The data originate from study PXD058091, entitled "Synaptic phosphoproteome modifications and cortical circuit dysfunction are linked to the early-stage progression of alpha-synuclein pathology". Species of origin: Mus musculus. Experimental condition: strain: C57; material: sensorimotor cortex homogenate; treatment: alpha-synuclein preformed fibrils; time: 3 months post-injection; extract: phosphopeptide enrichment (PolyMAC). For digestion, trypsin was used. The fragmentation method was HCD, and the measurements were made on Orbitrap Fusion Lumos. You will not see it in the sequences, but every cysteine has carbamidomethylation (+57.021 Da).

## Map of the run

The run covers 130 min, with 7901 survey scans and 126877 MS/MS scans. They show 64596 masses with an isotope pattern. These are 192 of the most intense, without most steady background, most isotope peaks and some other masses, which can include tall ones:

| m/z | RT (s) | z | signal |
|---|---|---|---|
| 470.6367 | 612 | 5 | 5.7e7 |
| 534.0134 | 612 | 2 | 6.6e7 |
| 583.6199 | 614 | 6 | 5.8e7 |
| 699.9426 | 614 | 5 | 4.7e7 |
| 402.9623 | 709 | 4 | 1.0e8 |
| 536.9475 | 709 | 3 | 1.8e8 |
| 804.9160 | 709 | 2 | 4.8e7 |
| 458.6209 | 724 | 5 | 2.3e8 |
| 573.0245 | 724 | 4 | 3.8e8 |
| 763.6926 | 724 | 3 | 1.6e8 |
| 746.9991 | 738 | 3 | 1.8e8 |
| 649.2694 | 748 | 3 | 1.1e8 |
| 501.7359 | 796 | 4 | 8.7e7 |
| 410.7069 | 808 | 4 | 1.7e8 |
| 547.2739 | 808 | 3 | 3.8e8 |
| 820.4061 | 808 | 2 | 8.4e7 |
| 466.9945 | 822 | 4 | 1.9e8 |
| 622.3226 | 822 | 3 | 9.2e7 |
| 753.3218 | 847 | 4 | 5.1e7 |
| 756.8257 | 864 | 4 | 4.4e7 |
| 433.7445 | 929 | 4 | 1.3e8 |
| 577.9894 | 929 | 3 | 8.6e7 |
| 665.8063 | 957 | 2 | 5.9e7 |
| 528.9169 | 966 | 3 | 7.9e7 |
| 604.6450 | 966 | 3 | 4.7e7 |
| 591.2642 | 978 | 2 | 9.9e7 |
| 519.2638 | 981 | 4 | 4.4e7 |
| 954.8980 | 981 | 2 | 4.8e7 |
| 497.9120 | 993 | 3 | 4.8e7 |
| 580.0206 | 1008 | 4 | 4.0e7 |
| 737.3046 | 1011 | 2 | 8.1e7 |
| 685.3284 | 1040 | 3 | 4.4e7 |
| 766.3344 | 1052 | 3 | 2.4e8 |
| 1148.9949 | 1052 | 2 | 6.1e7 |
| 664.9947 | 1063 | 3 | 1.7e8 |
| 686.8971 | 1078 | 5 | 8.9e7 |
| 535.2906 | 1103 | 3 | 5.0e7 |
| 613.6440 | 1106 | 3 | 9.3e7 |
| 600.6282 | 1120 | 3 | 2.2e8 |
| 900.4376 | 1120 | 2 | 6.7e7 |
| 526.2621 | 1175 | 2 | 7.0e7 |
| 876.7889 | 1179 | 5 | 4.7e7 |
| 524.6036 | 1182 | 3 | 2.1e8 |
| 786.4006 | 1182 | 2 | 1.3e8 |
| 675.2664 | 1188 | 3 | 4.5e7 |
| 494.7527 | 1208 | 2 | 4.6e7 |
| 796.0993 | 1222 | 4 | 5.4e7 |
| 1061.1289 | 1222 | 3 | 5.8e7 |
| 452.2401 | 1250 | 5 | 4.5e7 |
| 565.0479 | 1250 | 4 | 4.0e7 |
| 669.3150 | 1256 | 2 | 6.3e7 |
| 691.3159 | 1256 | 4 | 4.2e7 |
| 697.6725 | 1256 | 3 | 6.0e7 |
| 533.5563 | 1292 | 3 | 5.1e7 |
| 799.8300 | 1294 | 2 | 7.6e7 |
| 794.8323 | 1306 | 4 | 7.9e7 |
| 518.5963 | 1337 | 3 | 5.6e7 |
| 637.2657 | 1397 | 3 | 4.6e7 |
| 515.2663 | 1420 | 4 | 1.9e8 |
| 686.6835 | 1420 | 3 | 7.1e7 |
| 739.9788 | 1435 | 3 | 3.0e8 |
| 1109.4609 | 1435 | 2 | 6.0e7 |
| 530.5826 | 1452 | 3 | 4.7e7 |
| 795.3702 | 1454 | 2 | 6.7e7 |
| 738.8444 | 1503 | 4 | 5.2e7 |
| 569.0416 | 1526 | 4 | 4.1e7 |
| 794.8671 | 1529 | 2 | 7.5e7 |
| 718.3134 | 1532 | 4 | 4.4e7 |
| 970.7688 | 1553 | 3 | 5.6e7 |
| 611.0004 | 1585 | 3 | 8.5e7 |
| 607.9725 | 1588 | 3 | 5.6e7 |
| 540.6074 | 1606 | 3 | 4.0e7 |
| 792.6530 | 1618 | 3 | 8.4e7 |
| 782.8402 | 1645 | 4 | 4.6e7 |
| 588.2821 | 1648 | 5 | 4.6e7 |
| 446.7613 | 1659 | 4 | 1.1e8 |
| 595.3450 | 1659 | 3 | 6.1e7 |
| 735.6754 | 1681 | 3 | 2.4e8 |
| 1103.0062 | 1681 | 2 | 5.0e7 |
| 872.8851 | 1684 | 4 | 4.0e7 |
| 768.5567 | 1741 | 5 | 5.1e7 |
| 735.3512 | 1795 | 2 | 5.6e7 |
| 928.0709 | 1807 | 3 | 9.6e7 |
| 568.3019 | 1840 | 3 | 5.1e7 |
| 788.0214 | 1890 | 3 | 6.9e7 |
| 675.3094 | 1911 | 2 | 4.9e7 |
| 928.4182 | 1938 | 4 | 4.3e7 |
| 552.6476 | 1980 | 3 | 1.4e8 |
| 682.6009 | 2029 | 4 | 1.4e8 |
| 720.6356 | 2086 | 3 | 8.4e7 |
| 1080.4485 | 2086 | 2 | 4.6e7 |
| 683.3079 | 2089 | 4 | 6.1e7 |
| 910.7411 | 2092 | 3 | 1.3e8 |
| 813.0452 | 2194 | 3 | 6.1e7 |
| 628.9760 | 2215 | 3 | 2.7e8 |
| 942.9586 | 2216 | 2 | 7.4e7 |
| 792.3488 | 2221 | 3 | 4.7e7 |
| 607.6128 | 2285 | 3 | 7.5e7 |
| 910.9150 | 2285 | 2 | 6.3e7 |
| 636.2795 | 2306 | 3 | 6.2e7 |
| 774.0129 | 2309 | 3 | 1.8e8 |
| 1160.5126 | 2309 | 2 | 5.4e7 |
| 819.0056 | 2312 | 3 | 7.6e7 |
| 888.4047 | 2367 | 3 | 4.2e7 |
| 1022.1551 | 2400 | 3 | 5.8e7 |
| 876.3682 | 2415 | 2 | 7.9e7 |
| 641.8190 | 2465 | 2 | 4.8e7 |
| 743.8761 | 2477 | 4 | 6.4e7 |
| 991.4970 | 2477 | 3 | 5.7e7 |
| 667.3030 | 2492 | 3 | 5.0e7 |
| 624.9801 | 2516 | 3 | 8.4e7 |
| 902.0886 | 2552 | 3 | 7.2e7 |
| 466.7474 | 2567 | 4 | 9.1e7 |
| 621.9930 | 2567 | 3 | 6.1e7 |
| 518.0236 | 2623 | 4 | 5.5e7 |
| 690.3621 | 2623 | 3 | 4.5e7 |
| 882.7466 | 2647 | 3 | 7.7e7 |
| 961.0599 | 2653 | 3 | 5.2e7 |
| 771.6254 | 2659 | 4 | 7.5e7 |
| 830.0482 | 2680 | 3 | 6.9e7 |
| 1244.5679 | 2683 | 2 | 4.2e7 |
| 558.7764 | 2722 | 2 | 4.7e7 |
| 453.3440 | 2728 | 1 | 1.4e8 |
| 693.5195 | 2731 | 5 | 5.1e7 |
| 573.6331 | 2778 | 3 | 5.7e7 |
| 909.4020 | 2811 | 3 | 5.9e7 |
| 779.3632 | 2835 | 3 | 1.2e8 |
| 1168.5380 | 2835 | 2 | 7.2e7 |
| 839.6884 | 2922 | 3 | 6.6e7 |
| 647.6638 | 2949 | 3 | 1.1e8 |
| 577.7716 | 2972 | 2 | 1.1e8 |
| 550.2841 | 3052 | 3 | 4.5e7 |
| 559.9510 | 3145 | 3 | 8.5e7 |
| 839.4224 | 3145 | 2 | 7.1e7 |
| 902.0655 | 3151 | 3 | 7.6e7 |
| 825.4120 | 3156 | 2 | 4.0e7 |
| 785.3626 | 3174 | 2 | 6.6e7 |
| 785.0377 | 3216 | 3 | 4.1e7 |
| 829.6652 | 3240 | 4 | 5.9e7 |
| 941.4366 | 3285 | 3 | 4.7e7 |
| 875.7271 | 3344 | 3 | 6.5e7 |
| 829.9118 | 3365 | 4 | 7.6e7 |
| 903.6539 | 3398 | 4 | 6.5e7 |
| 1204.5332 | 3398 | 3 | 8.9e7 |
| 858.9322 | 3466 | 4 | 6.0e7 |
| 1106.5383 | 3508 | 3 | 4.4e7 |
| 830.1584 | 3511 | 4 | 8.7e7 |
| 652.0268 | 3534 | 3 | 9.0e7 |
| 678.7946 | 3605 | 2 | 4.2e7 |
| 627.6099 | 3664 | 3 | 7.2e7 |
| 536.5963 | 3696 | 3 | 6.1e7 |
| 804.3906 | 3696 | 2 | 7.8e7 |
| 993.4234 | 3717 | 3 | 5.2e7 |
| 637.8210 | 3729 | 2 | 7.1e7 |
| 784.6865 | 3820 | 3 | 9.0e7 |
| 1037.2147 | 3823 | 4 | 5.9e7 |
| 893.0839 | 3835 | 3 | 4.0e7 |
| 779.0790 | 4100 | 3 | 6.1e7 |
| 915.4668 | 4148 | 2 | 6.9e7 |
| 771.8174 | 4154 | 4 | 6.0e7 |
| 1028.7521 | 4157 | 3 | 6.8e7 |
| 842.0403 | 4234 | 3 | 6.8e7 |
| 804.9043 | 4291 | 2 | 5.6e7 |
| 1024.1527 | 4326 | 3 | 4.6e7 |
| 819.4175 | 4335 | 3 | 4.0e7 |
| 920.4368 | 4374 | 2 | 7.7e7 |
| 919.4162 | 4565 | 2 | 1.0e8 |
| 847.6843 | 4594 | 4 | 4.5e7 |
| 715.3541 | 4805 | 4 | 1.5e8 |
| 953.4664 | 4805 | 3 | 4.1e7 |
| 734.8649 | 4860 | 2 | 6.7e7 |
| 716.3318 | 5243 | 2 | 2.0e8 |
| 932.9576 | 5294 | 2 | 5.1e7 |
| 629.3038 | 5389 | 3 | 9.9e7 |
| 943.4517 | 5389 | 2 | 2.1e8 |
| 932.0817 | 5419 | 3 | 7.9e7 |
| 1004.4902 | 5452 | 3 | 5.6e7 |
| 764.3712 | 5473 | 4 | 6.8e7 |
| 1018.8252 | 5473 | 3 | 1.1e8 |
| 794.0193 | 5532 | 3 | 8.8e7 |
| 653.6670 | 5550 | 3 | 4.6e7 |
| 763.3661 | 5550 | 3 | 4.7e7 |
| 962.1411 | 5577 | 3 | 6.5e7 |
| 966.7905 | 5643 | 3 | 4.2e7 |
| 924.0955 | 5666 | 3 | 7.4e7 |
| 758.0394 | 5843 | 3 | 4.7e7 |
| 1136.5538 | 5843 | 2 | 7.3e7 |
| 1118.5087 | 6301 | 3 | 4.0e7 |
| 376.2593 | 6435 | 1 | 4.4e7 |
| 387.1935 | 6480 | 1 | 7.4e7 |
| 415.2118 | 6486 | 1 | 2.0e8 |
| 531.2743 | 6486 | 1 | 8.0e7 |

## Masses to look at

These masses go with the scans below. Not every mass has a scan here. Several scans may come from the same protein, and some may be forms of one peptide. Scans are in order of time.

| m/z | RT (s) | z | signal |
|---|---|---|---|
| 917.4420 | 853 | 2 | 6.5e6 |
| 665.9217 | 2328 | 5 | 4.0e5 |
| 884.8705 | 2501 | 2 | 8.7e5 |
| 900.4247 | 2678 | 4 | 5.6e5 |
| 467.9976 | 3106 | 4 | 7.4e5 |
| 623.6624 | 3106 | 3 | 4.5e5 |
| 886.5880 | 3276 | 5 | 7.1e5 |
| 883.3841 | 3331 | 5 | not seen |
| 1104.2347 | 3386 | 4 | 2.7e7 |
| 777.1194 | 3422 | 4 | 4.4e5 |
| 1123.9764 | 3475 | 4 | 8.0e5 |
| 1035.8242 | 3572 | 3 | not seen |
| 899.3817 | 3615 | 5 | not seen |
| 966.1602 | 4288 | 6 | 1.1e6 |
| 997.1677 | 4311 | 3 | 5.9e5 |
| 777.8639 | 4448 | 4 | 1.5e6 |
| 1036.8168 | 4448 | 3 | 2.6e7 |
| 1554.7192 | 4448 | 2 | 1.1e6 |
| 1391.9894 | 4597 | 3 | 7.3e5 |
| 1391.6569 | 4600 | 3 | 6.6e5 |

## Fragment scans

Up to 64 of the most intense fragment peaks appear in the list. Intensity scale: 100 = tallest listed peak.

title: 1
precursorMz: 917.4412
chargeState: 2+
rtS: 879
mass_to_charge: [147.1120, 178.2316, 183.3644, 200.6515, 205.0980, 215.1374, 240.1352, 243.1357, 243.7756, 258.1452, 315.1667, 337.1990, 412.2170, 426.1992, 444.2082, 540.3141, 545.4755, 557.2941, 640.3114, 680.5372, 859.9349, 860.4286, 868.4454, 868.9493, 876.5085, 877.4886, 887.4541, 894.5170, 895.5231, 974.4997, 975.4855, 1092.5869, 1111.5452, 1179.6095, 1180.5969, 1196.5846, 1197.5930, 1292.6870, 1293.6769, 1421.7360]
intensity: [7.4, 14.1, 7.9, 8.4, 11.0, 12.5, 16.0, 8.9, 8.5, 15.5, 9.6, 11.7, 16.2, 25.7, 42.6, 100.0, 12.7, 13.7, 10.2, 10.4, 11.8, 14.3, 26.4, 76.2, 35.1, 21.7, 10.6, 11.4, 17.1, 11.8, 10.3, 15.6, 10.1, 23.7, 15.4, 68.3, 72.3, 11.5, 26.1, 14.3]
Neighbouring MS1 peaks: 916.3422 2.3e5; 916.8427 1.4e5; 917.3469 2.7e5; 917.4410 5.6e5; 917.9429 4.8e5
Assigned peaks:
m/z 147.1120: y1
m/z 540.3141: y5
m/z 315.1667: b3
m/z 444.2082: b4
m/z 557.2941: b5
m/z 258.1452: y2-NH3
m/z 876.5085: y8-H3PO4
m/z 1092.5869: y10-H3PO4
m/z 1179.6095: y11-H3PO4
m/z 1292.6870: y12-H3PO4
m/z 1421.7360: y13-H3PO4
m/z 426.1992: b4-H2O
m/z 1196.5846: b11-H3PO4
m/z 868.4454: parent-H3PO4++
m/z 215.1374: int. EL-CO
m/z 243.1357: int. EL
m/z 1197.5930: b11-H3PO4 M+1
Proposed sequence: GEKELSSEPRT[Phospho]PPAQK 0.70; GEKELSS[Phospho]EPRTPPAQK 0.15
Localization is not certain.

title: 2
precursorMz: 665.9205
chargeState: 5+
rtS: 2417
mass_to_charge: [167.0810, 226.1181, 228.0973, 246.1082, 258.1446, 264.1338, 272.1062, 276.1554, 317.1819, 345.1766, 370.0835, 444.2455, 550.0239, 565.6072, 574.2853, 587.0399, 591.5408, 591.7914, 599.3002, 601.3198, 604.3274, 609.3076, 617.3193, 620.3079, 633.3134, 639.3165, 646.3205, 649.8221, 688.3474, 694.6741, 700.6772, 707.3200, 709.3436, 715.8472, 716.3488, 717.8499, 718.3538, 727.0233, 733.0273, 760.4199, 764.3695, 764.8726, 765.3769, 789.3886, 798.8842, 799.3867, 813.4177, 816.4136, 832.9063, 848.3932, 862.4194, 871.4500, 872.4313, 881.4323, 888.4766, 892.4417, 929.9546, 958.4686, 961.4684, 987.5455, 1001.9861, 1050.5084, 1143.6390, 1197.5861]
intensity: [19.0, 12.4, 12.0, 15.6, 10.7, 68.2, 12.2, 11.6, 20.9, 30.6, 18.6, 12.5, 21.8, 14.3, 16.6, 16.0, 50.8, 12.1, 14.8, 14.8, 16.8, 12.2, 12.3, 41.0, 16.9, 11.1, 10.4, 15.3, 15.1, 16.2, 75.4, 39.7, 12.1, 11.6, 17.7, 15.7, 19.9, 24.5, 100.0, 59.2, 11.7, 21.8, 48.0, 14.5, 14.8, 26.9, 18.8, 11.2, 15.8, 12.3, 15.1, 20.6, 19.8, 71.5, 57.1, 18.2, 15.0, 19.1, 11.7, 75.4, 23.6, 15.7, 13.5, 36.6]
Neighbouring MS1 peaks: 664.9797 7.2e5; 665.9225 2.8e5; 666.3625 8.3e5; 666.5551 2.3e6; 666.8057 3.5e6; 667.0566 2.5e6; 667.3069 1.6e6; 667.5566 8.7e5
Assigned peaks:
m/z 276.1554: y2
m/z 601.3198: y5
m/z 688.3474: y6
m/z 816.4136: y7
m/z 1197.5861: y10
m/z 599.3002: y10++
m/z 649.8221: y11++
m/z 718.3538: y12++
m/z 789.3886: y14++
m/z 832.9063: y15++
m/z 881.4323: y16++
m/z 929.9546: y17++
m/z 620.3079: y17+++
m/z 958.4686: y18++
m/z 639.3165: y18+++
m/z 1001.9861: y19++
m/z 1050.5084: y20++
m/z 700.6772: y20+++
m/z 733.0273: y21+++
m/z 765.3769: y22+++
m/z 258.1446: y2-H2O
m/z 799.3867: y7-NH3
m/z 709.3436: y12-H2O++
m/z 872.4313: y16-H2O++
Proposed sequence: PDDSTVKMASPPPSGPPSAAHTPFHQSPVEEK 0.98

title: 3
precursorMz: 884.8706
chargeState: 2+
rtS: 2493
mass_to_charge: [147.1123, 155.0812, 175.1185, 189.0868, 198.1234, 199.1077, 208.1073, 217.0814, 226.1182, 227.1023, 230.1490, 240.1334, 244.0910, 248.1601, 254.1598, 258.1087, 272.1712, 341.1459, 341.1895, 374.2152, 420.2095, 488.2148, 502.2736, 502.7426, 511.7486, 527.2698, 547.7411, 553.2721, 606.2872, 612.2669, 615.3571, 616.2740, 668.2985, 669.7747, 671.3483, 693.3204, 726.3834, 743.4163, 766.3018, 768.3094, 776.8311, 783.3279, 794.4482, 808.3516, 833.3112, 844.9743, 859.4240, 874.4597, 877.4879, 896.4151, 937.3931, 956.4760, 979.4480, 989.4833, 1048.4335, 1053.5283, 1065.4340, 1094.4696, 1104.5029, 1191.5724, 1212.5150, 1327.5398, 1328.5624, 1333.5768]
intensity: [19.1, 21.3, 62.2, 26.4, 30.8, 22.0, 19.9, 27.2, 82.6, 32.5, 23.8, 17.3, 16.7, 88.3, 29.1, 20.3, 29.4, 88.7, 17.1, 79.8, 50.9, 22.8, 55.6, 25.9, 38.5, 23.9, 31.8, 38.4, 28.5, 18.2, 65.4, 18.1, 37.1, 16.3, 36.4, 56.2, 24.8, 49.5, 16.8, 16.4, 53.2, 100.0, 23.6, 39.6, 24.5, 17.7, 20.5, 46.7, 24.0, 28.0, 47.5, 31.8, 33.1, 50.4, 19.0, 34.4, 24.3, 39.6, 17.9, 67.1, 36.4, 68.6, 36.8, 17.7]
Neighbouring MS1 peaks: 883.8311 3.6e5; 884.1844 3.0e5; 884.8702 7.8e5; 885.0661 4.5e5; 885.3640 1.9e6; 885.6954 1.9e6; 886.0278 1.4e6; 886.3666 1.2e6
Assigned peaks:
m/z 147.1123: y1
m/z 248.1601: y2
m/z 420.2095: y4
m/z 606.2872: y5
m/z 693.3204: y6
m/z 808.3516: y7
m/z 937.3931: y8
m/z 1212.5150: y10
m/z 1327.5398: y11
m/z 776.8311: y13++
m/z 217.0814: b2
m/z 230.1490: y2-H2O
m/z 768.3094: y13-NH3++
m/z 189.0868: a2
m/z 341.1459: int. PQD
m/z 488.2148: int. PQDF
m/z 616.2740: int. PQDFQ
Proposed sequence: SEPQDFQEDSWGDTK 0.99

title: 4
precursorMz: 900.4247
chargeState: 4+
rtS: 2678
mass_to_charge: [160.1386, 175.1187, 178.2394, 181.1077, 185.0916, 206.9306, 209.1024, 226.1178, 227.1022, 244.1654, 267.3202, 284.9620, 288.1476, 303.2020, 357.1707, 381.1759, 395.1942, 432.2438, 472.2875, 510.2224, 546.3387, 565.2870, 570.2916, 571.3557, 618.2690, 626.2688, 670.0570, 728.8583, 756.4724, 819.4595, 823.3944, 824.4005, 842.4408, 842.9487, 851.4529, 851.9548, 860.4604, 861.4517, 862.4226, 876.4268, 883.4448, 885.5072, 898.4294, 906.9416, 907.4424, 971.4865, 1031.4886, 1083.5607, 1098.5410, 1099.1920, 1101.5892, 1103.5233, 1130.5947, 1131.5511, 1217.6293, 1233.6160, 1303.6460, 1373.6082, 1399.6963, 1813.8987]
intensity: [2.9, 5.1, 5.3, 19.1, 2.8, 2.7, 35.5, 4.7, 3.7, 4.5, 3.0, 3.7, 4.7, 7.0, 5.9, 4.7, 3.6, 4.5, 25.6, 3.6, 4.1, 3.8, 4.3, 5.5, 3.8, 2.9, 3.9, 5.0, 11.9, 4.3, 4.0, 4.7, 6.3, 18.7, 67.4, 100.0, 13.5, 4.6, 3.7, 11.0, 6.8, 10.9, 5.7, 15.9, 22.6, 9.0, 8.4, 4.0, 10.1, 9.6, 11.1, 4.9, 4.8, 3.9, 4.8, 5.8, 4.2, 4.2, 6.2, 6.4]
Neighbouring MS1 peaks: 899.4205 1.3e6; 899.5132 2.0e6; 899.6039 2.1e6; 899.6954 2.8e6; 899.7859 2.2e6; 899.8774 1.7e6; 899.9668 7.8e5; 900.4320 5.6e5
Assigned peaks:
m/z 175.1187: y1
m/z 472.2875: y4
m/z 571.3557: y5
m/z 756.4724: y7
m/z 885.5072: y8
m/z 1101.5892: y10
m/z 906.9416: y17++
m/z 209.1024: b2
m/z 898.4294: y17-NH3++
m/z 288.1476: b3-H2O
m/z 181.1077: a2
m/z 226.1178: int. APG
m/z 381.1759: int. PGPE
m/z 510.2224: int. PGPEE
m/z 907.4424: y17++ M+1
Proposed sequence: HAPGVS[Phospho]KEDAEEQTVKPGPEEAMSEEGKVPLSR 0.70; HAPGVSKEDAEEQT[Phospho]VKPGPEEAMSEEGKVPLSR 0.20
Localization is not certain.

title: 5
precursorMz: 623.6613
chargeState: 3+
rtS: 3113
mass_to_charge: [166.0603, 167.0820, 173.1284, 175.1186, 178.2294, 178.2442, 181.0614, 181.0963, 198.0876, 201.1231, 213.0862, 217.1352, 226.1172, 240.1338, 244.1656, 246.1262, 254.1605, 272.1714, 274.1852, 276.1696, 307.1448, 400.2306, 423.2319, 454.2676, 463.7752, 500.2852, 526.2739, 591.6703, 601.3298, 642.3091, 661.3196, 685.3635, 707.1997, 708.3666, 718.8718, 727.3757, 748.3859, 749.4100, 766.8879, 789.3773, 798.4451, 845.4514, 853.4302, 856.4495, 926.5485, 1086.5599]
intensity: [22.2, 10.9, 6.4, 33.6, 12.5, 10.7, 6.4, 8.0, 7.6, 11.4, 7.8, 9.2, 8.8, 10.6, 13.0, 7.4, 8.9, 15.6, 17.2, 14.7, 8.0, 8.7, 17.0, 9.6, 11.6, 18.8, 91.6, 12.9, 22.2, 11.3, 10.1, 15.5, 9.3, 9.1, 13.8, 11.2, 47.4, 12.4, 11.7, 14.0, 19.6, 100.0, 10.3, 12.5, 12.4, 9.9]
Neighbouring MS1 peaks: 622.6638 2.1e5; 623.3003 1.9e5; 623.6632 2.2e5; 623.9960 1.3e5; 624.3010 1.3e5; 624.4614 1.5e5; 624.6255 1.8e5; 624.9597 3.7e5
Assigned peaks:
m/z 175.1186: y1
m/z 274.1852: y2
m/z 500.2852: y4
m/z 601.3298: y5
m/z 748.3859: y6
m/z 845.4514: y7
m/z 423.2319: y7++
m/z 276.1696: b2
m/z 213.0862: b3-H2O++
m/z 685.3635: b6-H3PO4
m/z 798.4451: b7-H3PO4
m/z 926.5485: b8-H3PO4
m/z 463.7752: b8-H3PO4++
m/z 749.4100: b13-H3PO4++
m/z 789.3773: b13-H2O++
m/z 454.2676: int. KPDL
Proposed sequence: KFS[Phospho]KPDLKPFTPEVR 0.99

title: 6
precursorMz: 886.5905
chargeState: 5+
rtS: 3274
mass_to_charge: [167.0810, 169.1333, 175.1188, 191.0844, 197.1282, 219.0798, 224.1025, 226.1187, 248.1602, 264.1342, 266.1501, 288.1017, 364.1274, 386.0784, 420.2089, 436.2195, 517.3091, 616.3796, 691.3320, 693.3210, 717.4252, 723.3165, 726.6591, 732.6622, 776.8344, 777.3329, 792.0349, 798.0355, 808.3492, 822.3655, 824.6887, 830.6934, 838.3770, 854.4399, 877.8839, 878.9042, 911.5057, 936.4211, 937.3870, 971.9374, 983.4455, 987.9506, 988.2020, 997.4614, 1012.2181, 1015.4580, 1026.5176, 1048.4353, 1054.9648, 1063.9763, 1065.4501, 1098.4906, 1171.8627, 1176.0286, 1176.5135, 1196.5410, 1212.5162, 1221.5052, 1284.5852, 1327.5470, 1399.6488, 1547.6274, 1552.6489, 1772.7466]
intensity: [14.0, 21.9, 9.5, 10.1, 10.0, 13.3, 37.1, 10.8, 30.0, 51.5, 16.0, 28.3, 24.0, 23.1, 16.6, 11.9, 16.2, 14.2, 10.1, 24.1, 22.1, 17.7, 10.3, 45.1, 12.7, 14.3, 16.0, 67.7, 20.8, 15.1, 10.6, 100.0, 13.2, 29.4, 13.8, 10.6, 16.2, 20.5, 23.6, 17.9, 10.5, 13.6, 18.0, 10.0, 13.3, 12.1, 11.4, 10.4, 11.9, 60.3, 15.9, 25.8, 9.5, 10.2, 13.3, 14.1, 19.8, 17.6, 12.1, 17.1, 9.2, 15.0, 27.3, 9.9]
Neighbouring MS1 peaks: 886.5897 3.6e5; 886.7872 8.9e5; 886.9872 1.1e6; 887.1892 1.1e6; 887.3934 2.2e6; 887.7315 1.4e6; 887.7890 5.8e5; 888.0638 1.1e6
Compared with scan 3, the neutral mass is about 2660.19 Da heavier. Shared peaks include that scan's y2, y4, y6, y7, y8, y10, y11 and y13++.
Assigned peaks:
m/z 248.1602: y2
m/z 420.2089: y4
m/z 693.3210: y6
m/z 808.3492: y7
m/z 937.3870: y8
m/z 1065.4501: y9
m/z 1212.5162: y10
m/z 1327.5470: y11
m/z 1552.6489: y13
m/z 776.8344: y13++
m/z 1176.0286: y20++
m/z 219.0798: b2
m/z 386.0784: b3
m/z 288.1017: b3-H3PO4
m/z 723.3165: b8-H3PO4
m/z 191.0844: a2
m/z 436.2195: int. PPPSG
m/z 777.3329: y13++ M+1
Proposed sequence: M[Oxidation]AS[Phospho]PPPSGPPSAAHTPFHQSPVEEKSEPQDFQEDSWGDTK 0.75; M[Oxidation]ASPPPSGPPSAAHTPFHQS[Phospho]PVEEKSEPQDFQEDSWGDTK 0.10
Localization is not certain.

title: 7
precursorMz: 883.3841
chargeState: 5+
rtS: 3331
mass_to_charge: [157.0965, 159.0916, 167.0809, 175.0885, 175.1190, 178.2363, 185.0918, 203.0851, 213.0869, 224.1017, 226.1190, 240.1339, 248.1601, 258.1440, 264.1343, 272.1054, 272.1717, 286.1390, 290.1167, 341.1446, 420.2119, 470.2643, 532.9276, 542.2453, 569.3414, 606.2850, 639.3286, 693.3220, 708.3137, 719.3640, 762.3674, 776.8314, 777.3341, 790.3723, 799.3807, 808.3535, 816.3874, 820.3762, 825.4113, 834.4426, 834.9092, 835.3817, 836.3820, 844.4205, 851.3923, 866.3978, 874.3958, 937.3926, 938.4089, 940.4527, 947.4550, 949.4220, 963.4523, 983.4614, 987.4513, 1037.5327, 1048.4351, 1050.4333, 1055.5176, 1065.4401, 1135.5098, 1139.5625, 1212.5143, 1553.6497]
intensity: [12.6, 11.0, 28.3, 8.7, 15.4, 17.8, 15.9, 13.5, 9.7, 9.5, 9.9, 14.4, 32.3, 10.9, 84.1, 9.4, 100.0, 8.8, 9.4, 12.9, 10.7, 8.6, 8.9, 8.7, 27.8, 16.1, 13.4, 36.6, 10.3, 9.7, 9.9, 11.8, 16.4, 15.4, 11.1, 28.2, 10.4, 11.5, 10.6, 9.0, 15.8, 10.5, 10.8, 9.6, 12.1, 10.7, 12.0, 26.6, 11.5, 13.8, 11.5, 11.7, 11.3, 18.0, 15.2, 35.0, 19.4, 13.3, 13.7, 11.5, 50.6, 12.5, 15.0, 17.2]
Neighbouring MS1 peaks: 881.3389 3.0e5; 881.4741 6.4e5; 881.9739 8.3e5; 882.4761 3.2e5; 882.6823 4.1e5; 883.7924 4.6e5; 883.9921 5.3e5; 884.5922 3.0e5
Assigned peaks:
m/z 248.1601: y2
m/z 420.2119: y4
m/z 606.2850: y5
m/z 693.3220: y6
m/z 808.3535: y7
m/z 937.3926: y8
m/z 1065.4401: y9
m/z 1212.5143: y10
m/z 776.8314: y13++
m/z 203.0851: b2
m/z 290.1167: b3
m/z 1048.4351: y9-NH3
m/z 272.1054: b3-H2O
m/z 175.0885: a2
m/z 341.1446: int. PQD
m/z 159.0916: immonium W
m/z 777.3341: y13++ M+1
Proposed sequence: MASPPPSGPPSAAHTPFHQS[Phospho]PVEEKSEPQDFQEDSWGDTK 0.45; MASPPPSGPPSAAHT[Phospho]PFHQSPVEEKSEPQDFQEDSWGDTK 0.20; MASPPPSGPPSAAHTPFHQSPVEEKS[Phospho]EPQDFQEDSWGDTK 0.10; MASPPPSGPPS[Phospho]AAHTPFHQSPVEEKSEPQDFQEDSWGDTK 0.05
Localization is not certain.

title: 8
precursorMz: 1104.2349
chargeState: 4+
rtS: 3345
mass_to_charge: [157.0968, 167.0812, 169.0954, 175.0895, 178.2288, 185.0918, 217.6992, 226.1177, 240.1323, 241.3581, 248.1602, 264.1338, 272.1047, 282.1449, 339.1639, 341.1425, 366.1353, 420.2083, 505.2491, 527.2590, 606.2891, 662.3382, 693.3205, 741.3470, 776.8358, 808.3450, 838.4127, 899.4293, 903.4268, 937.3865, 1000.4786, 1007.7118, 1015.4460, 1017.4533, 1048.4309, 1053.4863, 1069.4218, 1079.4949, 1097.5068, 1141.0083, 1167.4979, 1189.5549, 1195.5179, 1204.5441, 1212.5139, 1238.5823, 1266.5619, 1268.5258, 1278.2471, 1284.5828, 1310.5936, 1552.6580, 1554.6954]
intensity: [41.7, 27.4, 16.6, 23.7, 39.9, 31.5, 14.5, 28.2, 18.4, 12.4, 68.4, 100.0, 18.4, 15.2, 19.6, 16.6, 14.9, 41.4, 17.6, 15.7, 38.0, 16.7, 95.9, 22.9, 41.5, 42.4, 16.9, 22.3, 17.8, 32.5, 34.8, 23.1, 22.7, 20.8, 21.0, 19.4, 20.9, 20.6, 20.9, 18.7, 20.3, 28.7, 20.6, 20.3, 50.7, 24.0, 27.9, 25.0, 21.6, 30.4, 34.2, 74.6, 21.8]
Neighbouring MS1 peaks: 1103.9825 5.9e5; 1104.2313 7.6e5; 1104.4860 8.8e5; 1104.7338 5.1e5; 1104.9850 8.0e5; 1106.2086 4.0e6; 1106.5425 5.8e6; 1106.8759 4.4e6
Assigned peaks:
m/z 248.1602: y2
m/z 420.2083: y4
m/z 606.2891: y5
m/z 693.3205: y6
m/z 808.3450: y7
m/z 937.3865: y8
m/z 1212.5139: y10
m/z 1552.6580: y13
m/z 776.8358: y13++
m/z 1048.4309: y9-NH3
m/z 1167.4979: y20-NH3++
m/z 272.1047: b3-H3PO4
m/z 175.0895: a2
m/z 1079.4949: parent-H3PO4++++
m/z 264.1338: int. PPS-H2O
m/z 282.1449: int. PPS
m/z 339.1639: int. PPSG
m/z 341.1425: int. PQD
Proposed sequence: MAS[Phospho]PPPSGPPSAAHTPFHQSPVEEKSEPQDFQEDSWGDTK via the M+1 peak 0.30; MASPPPSGPPSAAHTPFHQS[Phospho]PVEEKSEPQDFQEDSWGDTK via the M+1 peak 0.15; MASPPPSGPPSAAHT[Phospho]PFHQSPVEEKSEPQDFQEDSWGDTK via the M+1 peak 0.05
Localization is not certain.

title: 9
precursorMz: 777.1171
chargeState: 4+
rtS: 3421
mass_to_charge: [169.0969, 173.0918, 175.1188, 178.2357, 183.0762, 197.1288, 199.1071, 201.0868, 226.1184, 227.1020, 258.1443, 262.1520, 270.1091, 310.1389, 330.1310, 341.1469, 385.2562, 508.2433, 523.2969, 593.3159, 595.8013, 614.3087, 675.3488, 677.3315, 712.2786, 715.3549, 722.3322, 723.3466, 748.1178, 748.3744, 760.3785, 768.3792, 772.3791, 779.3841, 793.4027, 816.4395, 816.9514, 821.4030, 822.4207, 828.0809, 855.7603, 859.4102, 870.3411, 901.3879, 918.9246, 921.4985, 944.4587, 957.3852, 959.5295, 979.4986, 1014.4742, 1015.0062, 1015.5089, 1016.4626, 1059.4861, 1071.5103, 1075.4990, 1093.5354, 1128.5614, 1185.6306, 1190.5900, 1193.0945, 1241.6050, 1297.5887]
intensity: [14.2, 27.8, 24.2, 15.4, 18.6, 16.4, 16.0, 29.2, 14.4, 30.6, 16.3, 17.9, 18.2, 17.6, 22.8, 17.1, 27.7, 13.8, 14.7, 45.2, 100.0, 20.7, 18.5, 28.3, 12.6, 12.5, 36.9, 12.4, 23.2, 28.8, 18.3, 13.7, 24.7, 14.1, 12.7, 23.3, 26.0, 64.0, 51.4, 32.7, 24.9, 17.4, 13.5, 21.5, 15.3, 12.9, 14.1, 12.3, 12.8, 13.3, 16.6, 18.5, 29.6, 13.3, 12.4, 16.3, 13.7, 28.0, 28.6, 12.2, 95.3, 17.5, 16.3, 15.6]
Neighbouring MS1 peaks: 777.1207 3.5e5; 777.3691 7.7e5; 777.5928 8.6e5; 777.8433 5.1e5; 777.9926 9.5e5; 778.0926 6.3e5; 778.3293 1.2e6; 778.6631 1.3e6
Assigned peaks:
m/z 959.5295: y8
m/z 1185.6306: y10
m/z 593.3159: y10++
m/z 979.4986: y17++
m/z 1015.0062: y18++
m/z 1128.5614: y20++
m/z 1193.0945: y21++
m/z 1241.6050: y22++
m/z 828.0809: y22+++
m/z 201.0868: b2
m/z 330.1310: b3
m/z 258.1443: y2-H2O
m/z 715.3549: y6-NH3
m/z 821.4030: y14-H2O++
m/z 183.0762: b2-H2O
m/z 173.0918: a2
m/z 341.1469: int. PEN
m/z 1015.5089: y18++ M+1
Proposed sequence: EAELT[Phospho]PENIAAAREESEPEVKEDVIEK 0.90

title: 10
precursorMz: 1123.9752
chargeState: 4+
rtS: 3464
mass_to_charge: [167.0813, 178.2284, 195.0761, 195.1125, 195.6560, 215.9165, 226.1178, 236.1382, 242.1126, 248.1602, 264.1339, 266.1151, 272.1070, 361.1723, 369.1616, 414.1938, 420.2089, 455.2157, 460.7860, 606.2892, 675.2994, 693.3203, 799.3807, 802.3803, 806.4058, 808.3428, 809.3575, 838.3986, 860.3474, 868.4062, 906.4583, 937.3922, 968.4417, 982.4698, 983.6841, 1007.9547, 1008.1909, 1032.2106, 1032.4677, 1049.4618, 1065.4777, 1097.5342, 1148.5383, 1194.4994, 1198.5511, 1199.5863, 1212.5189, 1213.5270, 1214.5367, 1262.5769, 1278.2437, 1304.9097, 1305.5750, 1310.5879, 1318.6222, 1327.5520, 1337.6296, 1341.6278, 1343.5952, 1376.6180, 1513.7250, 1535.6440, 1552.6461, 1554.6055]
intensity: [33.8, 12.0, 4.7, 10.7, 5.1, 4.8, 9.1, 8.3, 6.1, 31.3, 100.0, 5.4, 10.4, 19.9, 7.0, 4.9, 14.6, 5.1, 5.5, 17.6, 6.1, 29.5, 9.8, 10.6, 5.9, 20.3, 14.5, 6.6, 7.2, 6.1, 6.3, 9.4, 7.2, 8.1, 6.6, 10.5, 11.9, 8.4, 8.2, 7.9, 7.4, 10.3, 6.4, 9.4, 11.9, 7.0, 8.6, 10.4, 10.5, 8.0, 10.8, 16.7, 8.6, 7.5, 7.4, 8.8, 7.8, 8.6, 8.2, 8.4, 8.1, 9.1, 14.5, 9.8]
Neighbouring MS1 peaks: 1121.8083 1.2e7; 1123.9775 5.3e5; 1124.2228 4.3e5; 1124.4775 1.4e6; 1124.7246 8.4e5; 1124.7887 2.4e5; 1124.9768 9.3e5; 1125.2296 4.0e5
Assigned peaks:
m/z 248.1602: y2
m/z 420.2089: y4
m/z 606.2892: y5
m/z 693.3203: y6
m/z 808.3428: y7
m/z 937.3922: y8
m/z 1212.5189: y10
m/z 1327.5520: y11
m/z 1552.6461: y13
m/z 1148.5383: b13
m/z 1194.4994: y10-H2O
m/z 1535.6440: y13-NH3
m/z 272.1070: b3-H2O
m/z 369.1616: b4-H2O
m/z 242.1126: int. PSG
m/z 455.2157: int. PVEE
m/z 1213.5270: y10 M+1
m/z 1214.5367: y10 M+2
Proposed sequence: MASPPPSGPPSAAHT[Phospho]PFHQS[Phospho]PVEEKSEPQDFQEDSWGDTK 0.20; MAS[Phospho]PPPSGPPSAAHTPFHQS[Phospho]PVEEKSEPQDFQEDSWGDTK 0.20; MAS[Phospho]PPPSGPPSAAHT[Phospho]PFHQSPVEEKSEPQDFQEDSWGDTK 0.10; MASPPPSGPPSAAHTPFHQS[Phospho]PVEEKS[Phospho]EPQDFQEDSWGDTK 0.10
Localization is not certain.

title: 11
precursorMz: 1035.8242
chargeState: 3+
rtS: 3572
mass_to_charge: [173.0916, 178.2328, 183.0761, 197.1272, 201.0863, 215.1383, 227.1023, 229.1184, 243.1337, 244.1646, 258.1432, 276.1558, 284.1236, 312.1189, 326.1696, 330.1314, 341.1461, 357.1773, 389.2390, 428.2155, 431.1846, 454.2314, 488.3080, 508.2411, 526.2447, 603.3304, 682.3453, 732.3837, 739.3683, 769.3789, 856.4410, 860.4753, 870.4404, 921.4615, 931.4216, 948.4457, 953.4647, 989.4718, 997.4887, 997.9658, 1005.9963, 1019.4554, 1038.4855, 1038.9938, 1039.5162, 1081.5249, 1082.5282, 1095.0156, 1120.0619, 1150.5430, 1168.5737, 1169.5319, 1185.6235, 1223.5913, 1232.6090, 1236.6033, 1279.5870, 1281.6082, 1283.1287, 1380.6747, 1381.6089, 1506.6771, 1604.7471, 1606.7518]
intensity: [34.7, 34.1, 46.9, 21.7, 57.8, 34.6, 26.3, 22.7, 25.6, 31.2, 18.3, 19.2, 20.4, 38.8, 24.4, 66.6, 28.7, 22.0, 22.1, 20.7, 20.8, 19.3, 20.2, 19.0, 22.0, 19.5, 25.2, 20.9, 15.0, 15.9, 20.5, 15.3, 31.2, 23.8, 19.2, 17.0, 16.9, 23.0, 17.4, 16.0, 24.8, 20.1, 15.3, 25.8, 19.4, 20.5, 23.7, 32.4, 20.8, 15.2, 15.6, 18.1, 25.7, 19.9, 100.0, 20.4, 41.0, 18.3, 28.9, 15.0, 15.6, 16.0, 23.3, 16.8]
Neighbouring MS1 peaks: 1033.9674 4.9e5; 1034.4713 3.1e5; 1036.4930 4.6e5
Same neutral mass as scan 9, at another charge, but 3 min later. A modification may sit on another residue here, which would move the fragments between the two sites. The peaks in common include scan 9's b2, b3 and y10.
Assigned peaks:
m/z 276.1558: y2
m/z 389.2390: y3
m/z 488.3080: y4
m/z 603.3304: y5
m/z 732.3837: y6
m/z 860.4753: y7
m/z 1185.6235: y10
m/z 948.4457: y15++
m/z 1019.4554: y17++
m/z 1168.5737: y20++
m/z 1281.6082: y22++
m/z 201.0863: b2
m/z 330.1314: b3
m/z 997.4887: b9
m/z 258.1432: y2-H2O
m/z 1005.9963: y18-H3PO4++
m/z 1232.6090: y22-H3PO4++
m/z 1283.1287: y23-H3PO4++
m/z 183.0761: b2-H2O
m/z 312.1189: b3-H2O
m/z 526.2447: b5-H2O
m/z 739.3683: b14-H2O++
m/z 1606.7518: b15-H2O
m/z 173.0916: a2
m/z 197.1272: int. LT-H2O
m/z 215.1383: int. LT
m/z 227.1023: int. PE
m/z 229.1184: int. EV
m/z 243.1337: int. EL
m/z 326.1696: int. PEV
m/z 341.1461: int. PEN
m/z 357.1773: int. ENI
m/z 428.2155: int. ENIA
m/z 454.2314: int. PENI
Proposed sequence: EAELTPENIAAAREES[Phospho]EPEVKEDVIEK 0.99

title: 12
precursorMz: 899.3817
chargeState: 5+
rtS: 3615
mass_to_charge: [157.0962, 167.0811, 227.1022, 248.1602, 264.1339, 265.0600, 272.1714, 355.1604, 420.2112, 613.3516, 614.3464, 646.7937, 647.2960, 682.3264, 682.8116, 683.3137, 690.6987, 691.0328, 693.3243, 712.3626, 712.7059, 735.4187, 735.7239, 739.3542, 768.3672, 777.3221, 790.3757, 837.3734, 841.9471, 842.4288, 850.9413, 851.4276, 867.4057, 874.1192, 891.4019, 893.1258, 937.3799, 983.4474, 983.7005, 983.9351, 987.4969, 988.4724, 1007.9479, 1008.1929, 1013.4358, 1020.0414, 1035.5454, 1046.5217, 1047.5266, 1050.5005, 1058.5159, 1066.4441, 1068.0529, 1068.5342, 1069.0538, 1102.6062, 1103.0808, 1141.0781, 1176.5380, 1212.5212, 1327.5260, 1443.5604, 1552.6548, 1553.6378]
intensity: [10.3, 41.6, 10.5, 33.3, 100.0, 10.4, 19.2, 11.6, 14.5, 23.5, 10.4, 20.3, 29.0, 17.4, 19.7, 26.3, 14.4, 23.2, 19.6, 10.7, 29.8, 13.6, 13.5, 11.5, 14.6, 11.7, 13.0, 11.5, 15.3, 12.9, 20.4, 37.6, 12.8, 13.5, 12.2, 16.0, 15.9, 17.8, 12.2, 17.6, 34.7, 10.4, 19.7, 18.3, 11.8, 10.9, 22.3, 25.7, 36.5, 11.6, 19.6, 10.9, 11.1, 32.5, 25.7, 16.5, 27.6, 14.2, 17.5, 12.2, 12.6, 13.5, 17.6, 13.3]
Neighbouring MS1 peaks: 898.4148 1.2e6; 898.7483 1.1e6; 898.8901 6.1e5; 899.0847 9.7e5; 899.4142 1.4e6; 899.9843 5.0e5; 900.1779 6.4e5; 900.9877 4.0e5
Assigned peaks:
m/z 248.1602: y2
m/z 420.2112: y4
m/z 693.3243: y6
m/z 937.3799: y8
m/z 1212.5212: y10
m/z 1327.5260: y11
m/z 1552.6548: y13
m/z 1013.4358: y17++
m/z 988.4724: b11-H3PO4
Proposed sequence: MAS[Phospho]PPPSGPPSAAHTPFHQS[Phospho]PVEEKSEPQDFQEDSWGDTK 0.15; MASPPPSGPPSAAHT[Phospho]PFHQS[Phospho]PVEEKSEPQDFQEDSWGDTK 0.10; MASPPPS[Phospho]GPPSAAHTPFHQS[Phospho]PVEEKSEPQDFQEDSWGDTK 0.05; MASPPPSGPPS[Phospho]AAHTPFHQS[Phospho]PVEEKSEPQDFQEDSWGDTK 0.05
Localization is not certain.

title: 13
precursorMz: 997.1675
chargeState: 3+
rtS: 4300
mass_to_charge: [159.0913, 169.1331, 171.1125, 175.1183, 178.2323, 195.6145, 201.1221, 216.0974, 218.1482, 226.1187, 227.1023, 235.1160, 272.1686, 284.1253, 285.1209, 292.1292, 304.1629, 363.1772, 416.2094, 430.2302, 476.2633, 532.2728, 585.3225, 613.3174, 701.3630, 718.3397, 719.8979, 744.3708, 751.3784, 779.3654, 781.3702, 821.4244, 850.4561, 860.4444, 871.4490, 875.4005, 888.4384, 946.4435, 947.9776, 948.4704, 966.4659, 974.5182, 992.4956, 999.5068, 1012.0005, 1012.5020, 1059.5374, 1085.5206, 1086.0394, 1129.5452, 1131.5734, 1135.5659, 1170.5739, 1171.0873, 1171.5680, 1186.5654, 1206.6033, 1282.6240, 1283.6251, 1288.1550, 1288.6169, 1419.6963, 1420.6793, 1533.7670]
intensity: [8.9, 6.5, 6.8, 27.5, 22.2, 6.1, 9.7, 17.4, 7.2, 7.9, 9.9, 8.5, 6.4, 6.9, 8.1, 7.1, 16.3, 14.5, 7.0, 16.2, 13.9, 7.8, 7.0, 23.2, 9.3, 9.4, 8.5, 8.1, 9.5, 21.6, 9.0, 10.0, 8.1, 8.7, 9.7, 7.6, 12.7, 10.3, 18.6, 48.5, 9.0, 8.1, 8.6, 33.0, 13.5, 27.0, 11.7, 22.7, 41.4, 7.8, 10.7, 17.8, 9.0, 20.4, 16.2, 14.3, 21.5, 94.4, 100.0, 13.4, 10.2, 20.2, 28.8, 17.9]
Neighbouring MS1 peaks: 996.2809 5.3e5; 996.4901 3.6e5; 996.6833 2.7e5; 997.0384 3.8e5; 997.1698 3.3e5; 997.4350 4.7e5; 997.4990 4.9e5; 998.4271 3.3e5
Assigned peaks:
m/z 175.1183: y1
m/z 304.1629: y2
m/z 532.2728: y4
m/z 718.3397: y6
m/z 999.5068: y9
m/z 1282.6240: y12
m/z 1419.6963: y13
m/z 947.9776: y18++
m/z 1012.0005: y20++
m/z 1085.5206: y21++
m/z 1170.5739: y23++
m/z 201.1221: b2
m/z 416.2094: b4
m/z 226.1187: int. GAP
m/z 284.1253: int. PGE
m/z 363.1772: int. APGH
m/z 476.2633: int. PGHAL
m/z 613.3174: int. PGHALH
m/z 1012.5020: y20++ M+1
m/z 1283.6251: y12 M+1
Proposed sequence: LSSQYAAVFGAPGHALHPGEPALGEVEER 0.90

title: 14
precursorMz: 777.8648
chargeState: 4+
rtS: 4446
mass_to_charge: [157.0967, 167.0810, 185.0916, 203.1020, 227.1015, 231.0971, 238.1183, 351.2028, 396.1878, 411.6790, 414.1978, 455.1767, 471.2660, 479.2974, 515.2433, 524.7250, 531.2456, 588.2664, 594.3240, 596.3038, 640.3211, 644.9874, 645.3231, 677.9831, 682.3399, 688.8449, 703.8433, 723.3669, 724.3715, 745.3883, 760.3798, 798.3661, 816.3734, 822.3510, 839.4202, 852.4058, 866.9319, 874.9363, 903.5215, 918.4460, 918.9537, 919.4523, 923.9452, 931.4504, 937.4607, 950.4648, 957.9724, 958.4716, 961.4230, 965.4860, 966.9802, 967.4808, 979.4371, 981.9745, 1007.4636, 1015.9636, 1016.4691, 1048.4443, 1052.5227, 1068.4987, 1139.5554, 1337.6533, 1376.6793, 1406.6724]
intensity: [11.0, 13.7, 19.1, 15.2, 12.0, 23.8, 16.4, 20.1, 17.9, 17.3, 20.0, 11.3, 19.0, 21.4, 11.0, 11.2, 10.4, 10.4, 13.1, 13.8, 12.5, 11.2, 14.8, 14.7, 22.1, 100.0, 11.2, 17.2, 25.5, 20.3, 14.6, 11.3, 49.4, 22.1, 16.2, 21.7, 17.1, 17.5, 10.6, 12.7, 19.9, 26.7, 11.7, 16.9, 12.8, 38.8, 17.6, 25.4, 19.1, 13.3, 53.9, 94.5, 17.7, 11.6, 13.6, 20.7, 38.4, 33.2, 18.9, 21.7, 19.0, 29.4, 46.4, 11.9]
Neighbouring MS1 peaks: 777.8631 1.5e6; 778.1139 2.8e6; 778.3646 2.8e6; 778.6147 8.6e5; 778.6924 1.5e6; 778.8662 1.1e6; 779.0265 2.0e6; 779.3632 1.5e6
Assigned peaks:
m/z 351.2028: y3
m/z 479.2974: y4
m/z 594.3240: y5
m/z 723.3669: y6
m/z 852.4058: y7
m/z 965.4860: y8
m/z 1052.5227: y9
m/z 1139.5554: y10
m/z 1337.6533: y12
m/z 1015.9636: y19++
m/z 231.0971: b2
m/z 531.2456: b5
m/z 588.2664: b6
m/z 816.3734: b8
m/z 979.4371: b9
m/z 1406.6724: y13-H3PO4
m/z 703.8433: y13-H3PO4++
m/z 760.3798: y14-H3PO4++
m/z 839.4202: y16-H3PO4++
m/z 874.9363: y17-H3PO4++
m/z 918.4460: y18-H3PO4++
m/z 966.9802: y19-H3PO4++
m/z 1007.4636: y19-NH3++
m/z 798.3661: b8-H2O
m/z 961.4230: b9-H2O
m/z 203.1020: a2
m/z 414.1978: int. QGLD
m/z 918.9537: y18-H3PO4++ M+1
m/z 919.4523: y18-H3PO4++ M+2
m/z 967.4808: y19-H3PO4++ M+1
m/z 1016.4691: y19++ M+1
Proposed sequence: TEATQGLDYVPSAGTIS[Phospho]PTSSLEEDKGFK 0.99

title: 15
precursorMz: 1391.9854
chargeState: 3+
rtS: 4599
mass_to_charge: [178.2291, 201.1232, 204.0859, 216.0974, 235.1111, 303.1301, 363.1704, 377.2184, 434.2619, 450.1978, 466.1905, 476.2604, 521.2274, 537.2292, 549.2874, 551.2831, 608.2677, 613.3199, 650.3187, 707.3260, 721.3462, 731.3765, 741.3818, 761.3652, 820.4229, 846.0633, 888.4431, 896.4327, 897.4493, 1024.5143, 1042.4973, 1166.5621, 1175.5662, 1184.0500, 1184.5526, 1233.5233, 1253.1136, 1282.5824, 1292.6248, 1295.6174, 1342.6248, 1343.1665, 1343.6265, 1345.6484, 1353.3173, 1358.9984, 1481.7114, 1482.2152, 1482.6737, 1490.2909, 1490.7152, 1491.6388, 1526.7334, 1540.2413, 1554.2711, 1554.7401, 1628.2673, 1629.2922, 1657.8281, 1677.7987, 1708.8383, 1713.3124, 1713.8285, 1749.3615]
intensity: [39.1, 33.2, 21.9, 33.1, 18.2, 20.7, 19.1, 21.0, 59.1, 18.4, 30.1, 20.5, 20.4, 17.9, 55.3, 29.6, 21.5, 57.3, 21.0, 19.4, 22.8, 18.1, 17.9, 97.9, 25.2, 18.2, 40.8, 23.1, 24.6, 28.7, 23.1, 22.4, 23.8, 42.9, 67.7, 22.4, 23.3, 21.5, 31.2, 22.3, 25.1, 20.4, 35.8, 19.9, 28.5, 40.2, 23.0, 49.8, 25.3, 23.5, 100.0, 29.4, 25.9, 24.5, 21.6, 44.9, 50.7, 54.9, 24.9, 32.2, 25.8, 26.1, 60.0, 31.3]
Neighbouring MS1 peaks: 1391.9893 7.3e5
Assigned peaks:
m/z 434.2619: y4
m/z 549.2874: y5
m/z 761.3652: y7
m/z 521.2274: y9++
m/z 201.1232: b2
m/z 650.3187: b6
m/z 721.3462: b7
m/z 820.4229: b8
m/z 1024.5143: b10
m/z 1042.4973: y19-H3PO4++
m/z 1184.0500: y22-H3PO4++
m/z 1554.2711: y30-H3PO4++
m/z 1175.5662: b12-NH3
m/z 303.1301: int. SSQ
m/z 450.1978: int. SQYA
m/z 466.1905: int. SSQY
m/z 476.2604: int. PGHAL
m/z 613.3199: int. PGHALH
m/z 1184.5526: y22-H3PO4++ M+1
Proposed sequence: LSSQYAAVFGAPGHALHPGEPALGEVEERCLS[Phospho]PDDSTVK via the M+2 peak 0.90

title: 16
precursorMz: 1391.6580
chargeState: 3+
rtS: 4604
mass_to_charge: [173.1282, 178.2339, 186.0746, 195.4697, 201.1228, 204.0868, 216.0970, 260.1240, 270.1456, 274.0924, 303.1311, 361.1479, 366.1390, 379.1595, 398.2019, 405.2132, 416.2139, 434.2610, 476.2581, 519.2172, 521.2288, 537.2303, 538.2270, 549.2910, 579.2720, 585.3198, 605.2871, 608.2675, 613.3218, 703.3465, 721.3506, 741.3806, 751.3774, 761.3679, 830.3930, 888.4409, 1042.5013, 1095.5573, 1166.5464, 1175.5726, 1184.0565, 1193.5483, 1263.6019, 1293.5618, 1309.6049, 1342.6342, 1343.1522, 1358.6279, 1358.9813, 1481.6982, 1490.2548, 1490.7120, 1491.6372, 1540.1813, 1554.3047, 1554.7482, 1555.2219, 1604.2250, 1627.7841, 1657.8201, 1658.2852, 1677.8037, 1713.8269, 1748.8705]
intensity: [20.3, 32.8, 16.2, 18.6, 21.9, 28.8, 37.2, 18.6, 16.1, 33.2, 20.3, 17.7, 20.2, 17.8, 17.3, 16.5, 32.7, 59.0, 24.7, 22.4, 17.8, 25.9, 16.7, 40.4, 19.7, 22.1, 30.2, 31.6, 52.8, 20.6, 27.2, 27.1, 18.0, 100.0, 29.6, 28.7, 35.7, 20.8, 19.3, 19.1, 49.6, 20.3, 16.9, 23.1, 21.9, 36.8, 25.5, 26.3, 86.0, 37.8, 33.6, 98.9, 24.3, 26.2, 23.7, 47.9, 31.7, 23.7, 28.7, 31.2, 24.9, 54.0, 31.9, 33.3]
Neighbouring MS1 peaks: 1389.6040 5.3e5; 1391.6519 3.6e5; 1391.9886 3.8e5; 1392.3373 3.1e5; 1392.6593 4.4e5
Assigned peaks:
m/z 434.2610: y4
m/z 549.2910: y5
m/z 761.3679: y7
m/z 521.2288: y9++
m/z 201.1228: b2
m/z 416.2139: b4
m/z 579.2720: b5
m/z 721.3506: b7
m/z 1095.5573: b11
m/z 830.3930: y8-H3PO4
m/z 1042.5013: y19-H3PO4++
m/z 1184.0565: y22-H3PO4++
m/z 1627.7841: y31-H3PO4++
m/z 270.1456: b3-H2O
m/z 398.2019: b4-H2O
m/z 703.3465: b7-H2O
m/z 1175.5726: b12-NH3
m/z 173.1282: a2
m/z 303.1311: int. SSQ
m/z 361.1479: int. SQY-H2O
m/z 379.1595: int. SQY
m/z 405.2132: int. YAAV
m/z 476.2581: int. PGHAL
m/z 613.3218: int. PGHALH
Proposed sequence: LSSQYAAVFGAPGHALHPGEPALGEVEERCLS[Phospho]PDDSTVK via the M+1 peak 0.90

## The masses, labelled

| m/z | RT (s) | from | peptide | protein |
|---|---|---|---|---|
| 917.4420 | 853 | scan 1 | GEKELSSEPRT[Phospho]PPAQK (site uncertain) | Map1a |
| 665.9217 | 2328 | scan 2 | PDDSTVKMASPPPSGPPSAAHTPFHQSPVEEK | Map1a |
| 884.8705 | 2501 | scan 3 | SEPQDFQEDSWGDTK | Map1a |
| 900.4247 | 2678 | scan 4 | HAPGVS[Phospho]KEDAEEQTVKPGPEEAMSEEGKVPLSR (site uncertain) | Map1a |
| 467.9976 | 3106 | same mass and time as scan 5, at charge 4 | KFS[Phospho]KPDLKPFTPEVR | Map1a |
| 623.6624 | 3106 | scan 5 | KFS[Phospho]KPDLKPFTPEVR | Map1a |
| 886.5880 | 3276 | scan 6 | M[Oxidation]AS[Phospho]PPPSGPPSAAHTPFHQSPVEEKSEPQDFQEDSWGDTK (site uncertain) | Map1a |
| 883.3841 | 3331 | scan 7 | MASPPPSGPPSAAHTPFHQS[Phospho]PVEEKSEPQDFQEDSWGDTK (site uncertain) | Map1a |
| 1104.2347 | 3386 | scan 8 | MAS[Phospho]PPPSGPPSAAHTPFHQSPVEEKSEPQDFQEDSWGDTK via the M+1 peak (only a guess) | Map1a, if the peptide is right |
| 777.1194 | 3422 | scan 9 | EAELT[Phospho]PENIAAAREESEPEVKEDVIEK | Map1a |
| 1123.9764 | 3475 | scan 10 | MASPPPSGPPSAAHT[Phospho]PFHQS[Phospho]PVEEKSEPQDFQEDSWGDTK (only a guess) | Map1a, if the peptide is right |
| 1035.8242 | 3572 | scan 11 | EAELTPENIAAAREES[Phospho]EPEVKEDVIEK | Map1a |
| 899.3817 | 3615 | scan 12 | MAS[Phospho]PPPSGPPSAAHTPFHQS[Phospho]PVEEKSEPQDFQEDSWGDTK (only a guess) | Map1a, if the peptide is right |
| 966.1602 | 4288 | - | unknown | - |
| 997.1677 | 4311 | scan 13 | LSSQYAAVFGAPGHALHPGEPALGEVEER | Map1a |
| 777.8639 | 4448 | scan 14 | TEATQGLDYVPSAGTIS[Phospho]PTSSLEEDKGFK | Map1a |
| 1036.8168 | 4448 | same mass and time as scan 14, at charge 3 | TEATQGLDYVPSAGTIS[Phospho]PTSSLEEDKGFK | Map1a |
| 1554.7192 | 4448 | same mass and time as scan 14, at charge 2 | TEATQGLDYVPSAGTIS[Phospho]PTSSLEEDKGFK | Map1a |
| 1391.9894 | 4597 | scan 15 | LSSQYAAVFGAPGHALHPGEPALGEVEERCLS[Phospho]PDDSTVK via the M+2 peak | Map1a |
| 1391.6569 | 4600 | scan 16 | LSSQYAAVFGAPGHALHPGEPALGEVEERCLS[Phospho]PDDSTVK via the M+1 peak | Map1a |

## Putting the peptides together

- Scans 1, 2, 3, 4, 5, 6, 7, 9, 11, 13, 14, 15 and 16: 10 peptides of Microtubule-associated protein 1A (Map1a, Q9QYR6). These scans cover residues 458-472, 494-509, 629-655, 879-907 and 950-1061 of its 2776 residues. Scans 8, 10 and 12 may belong here too.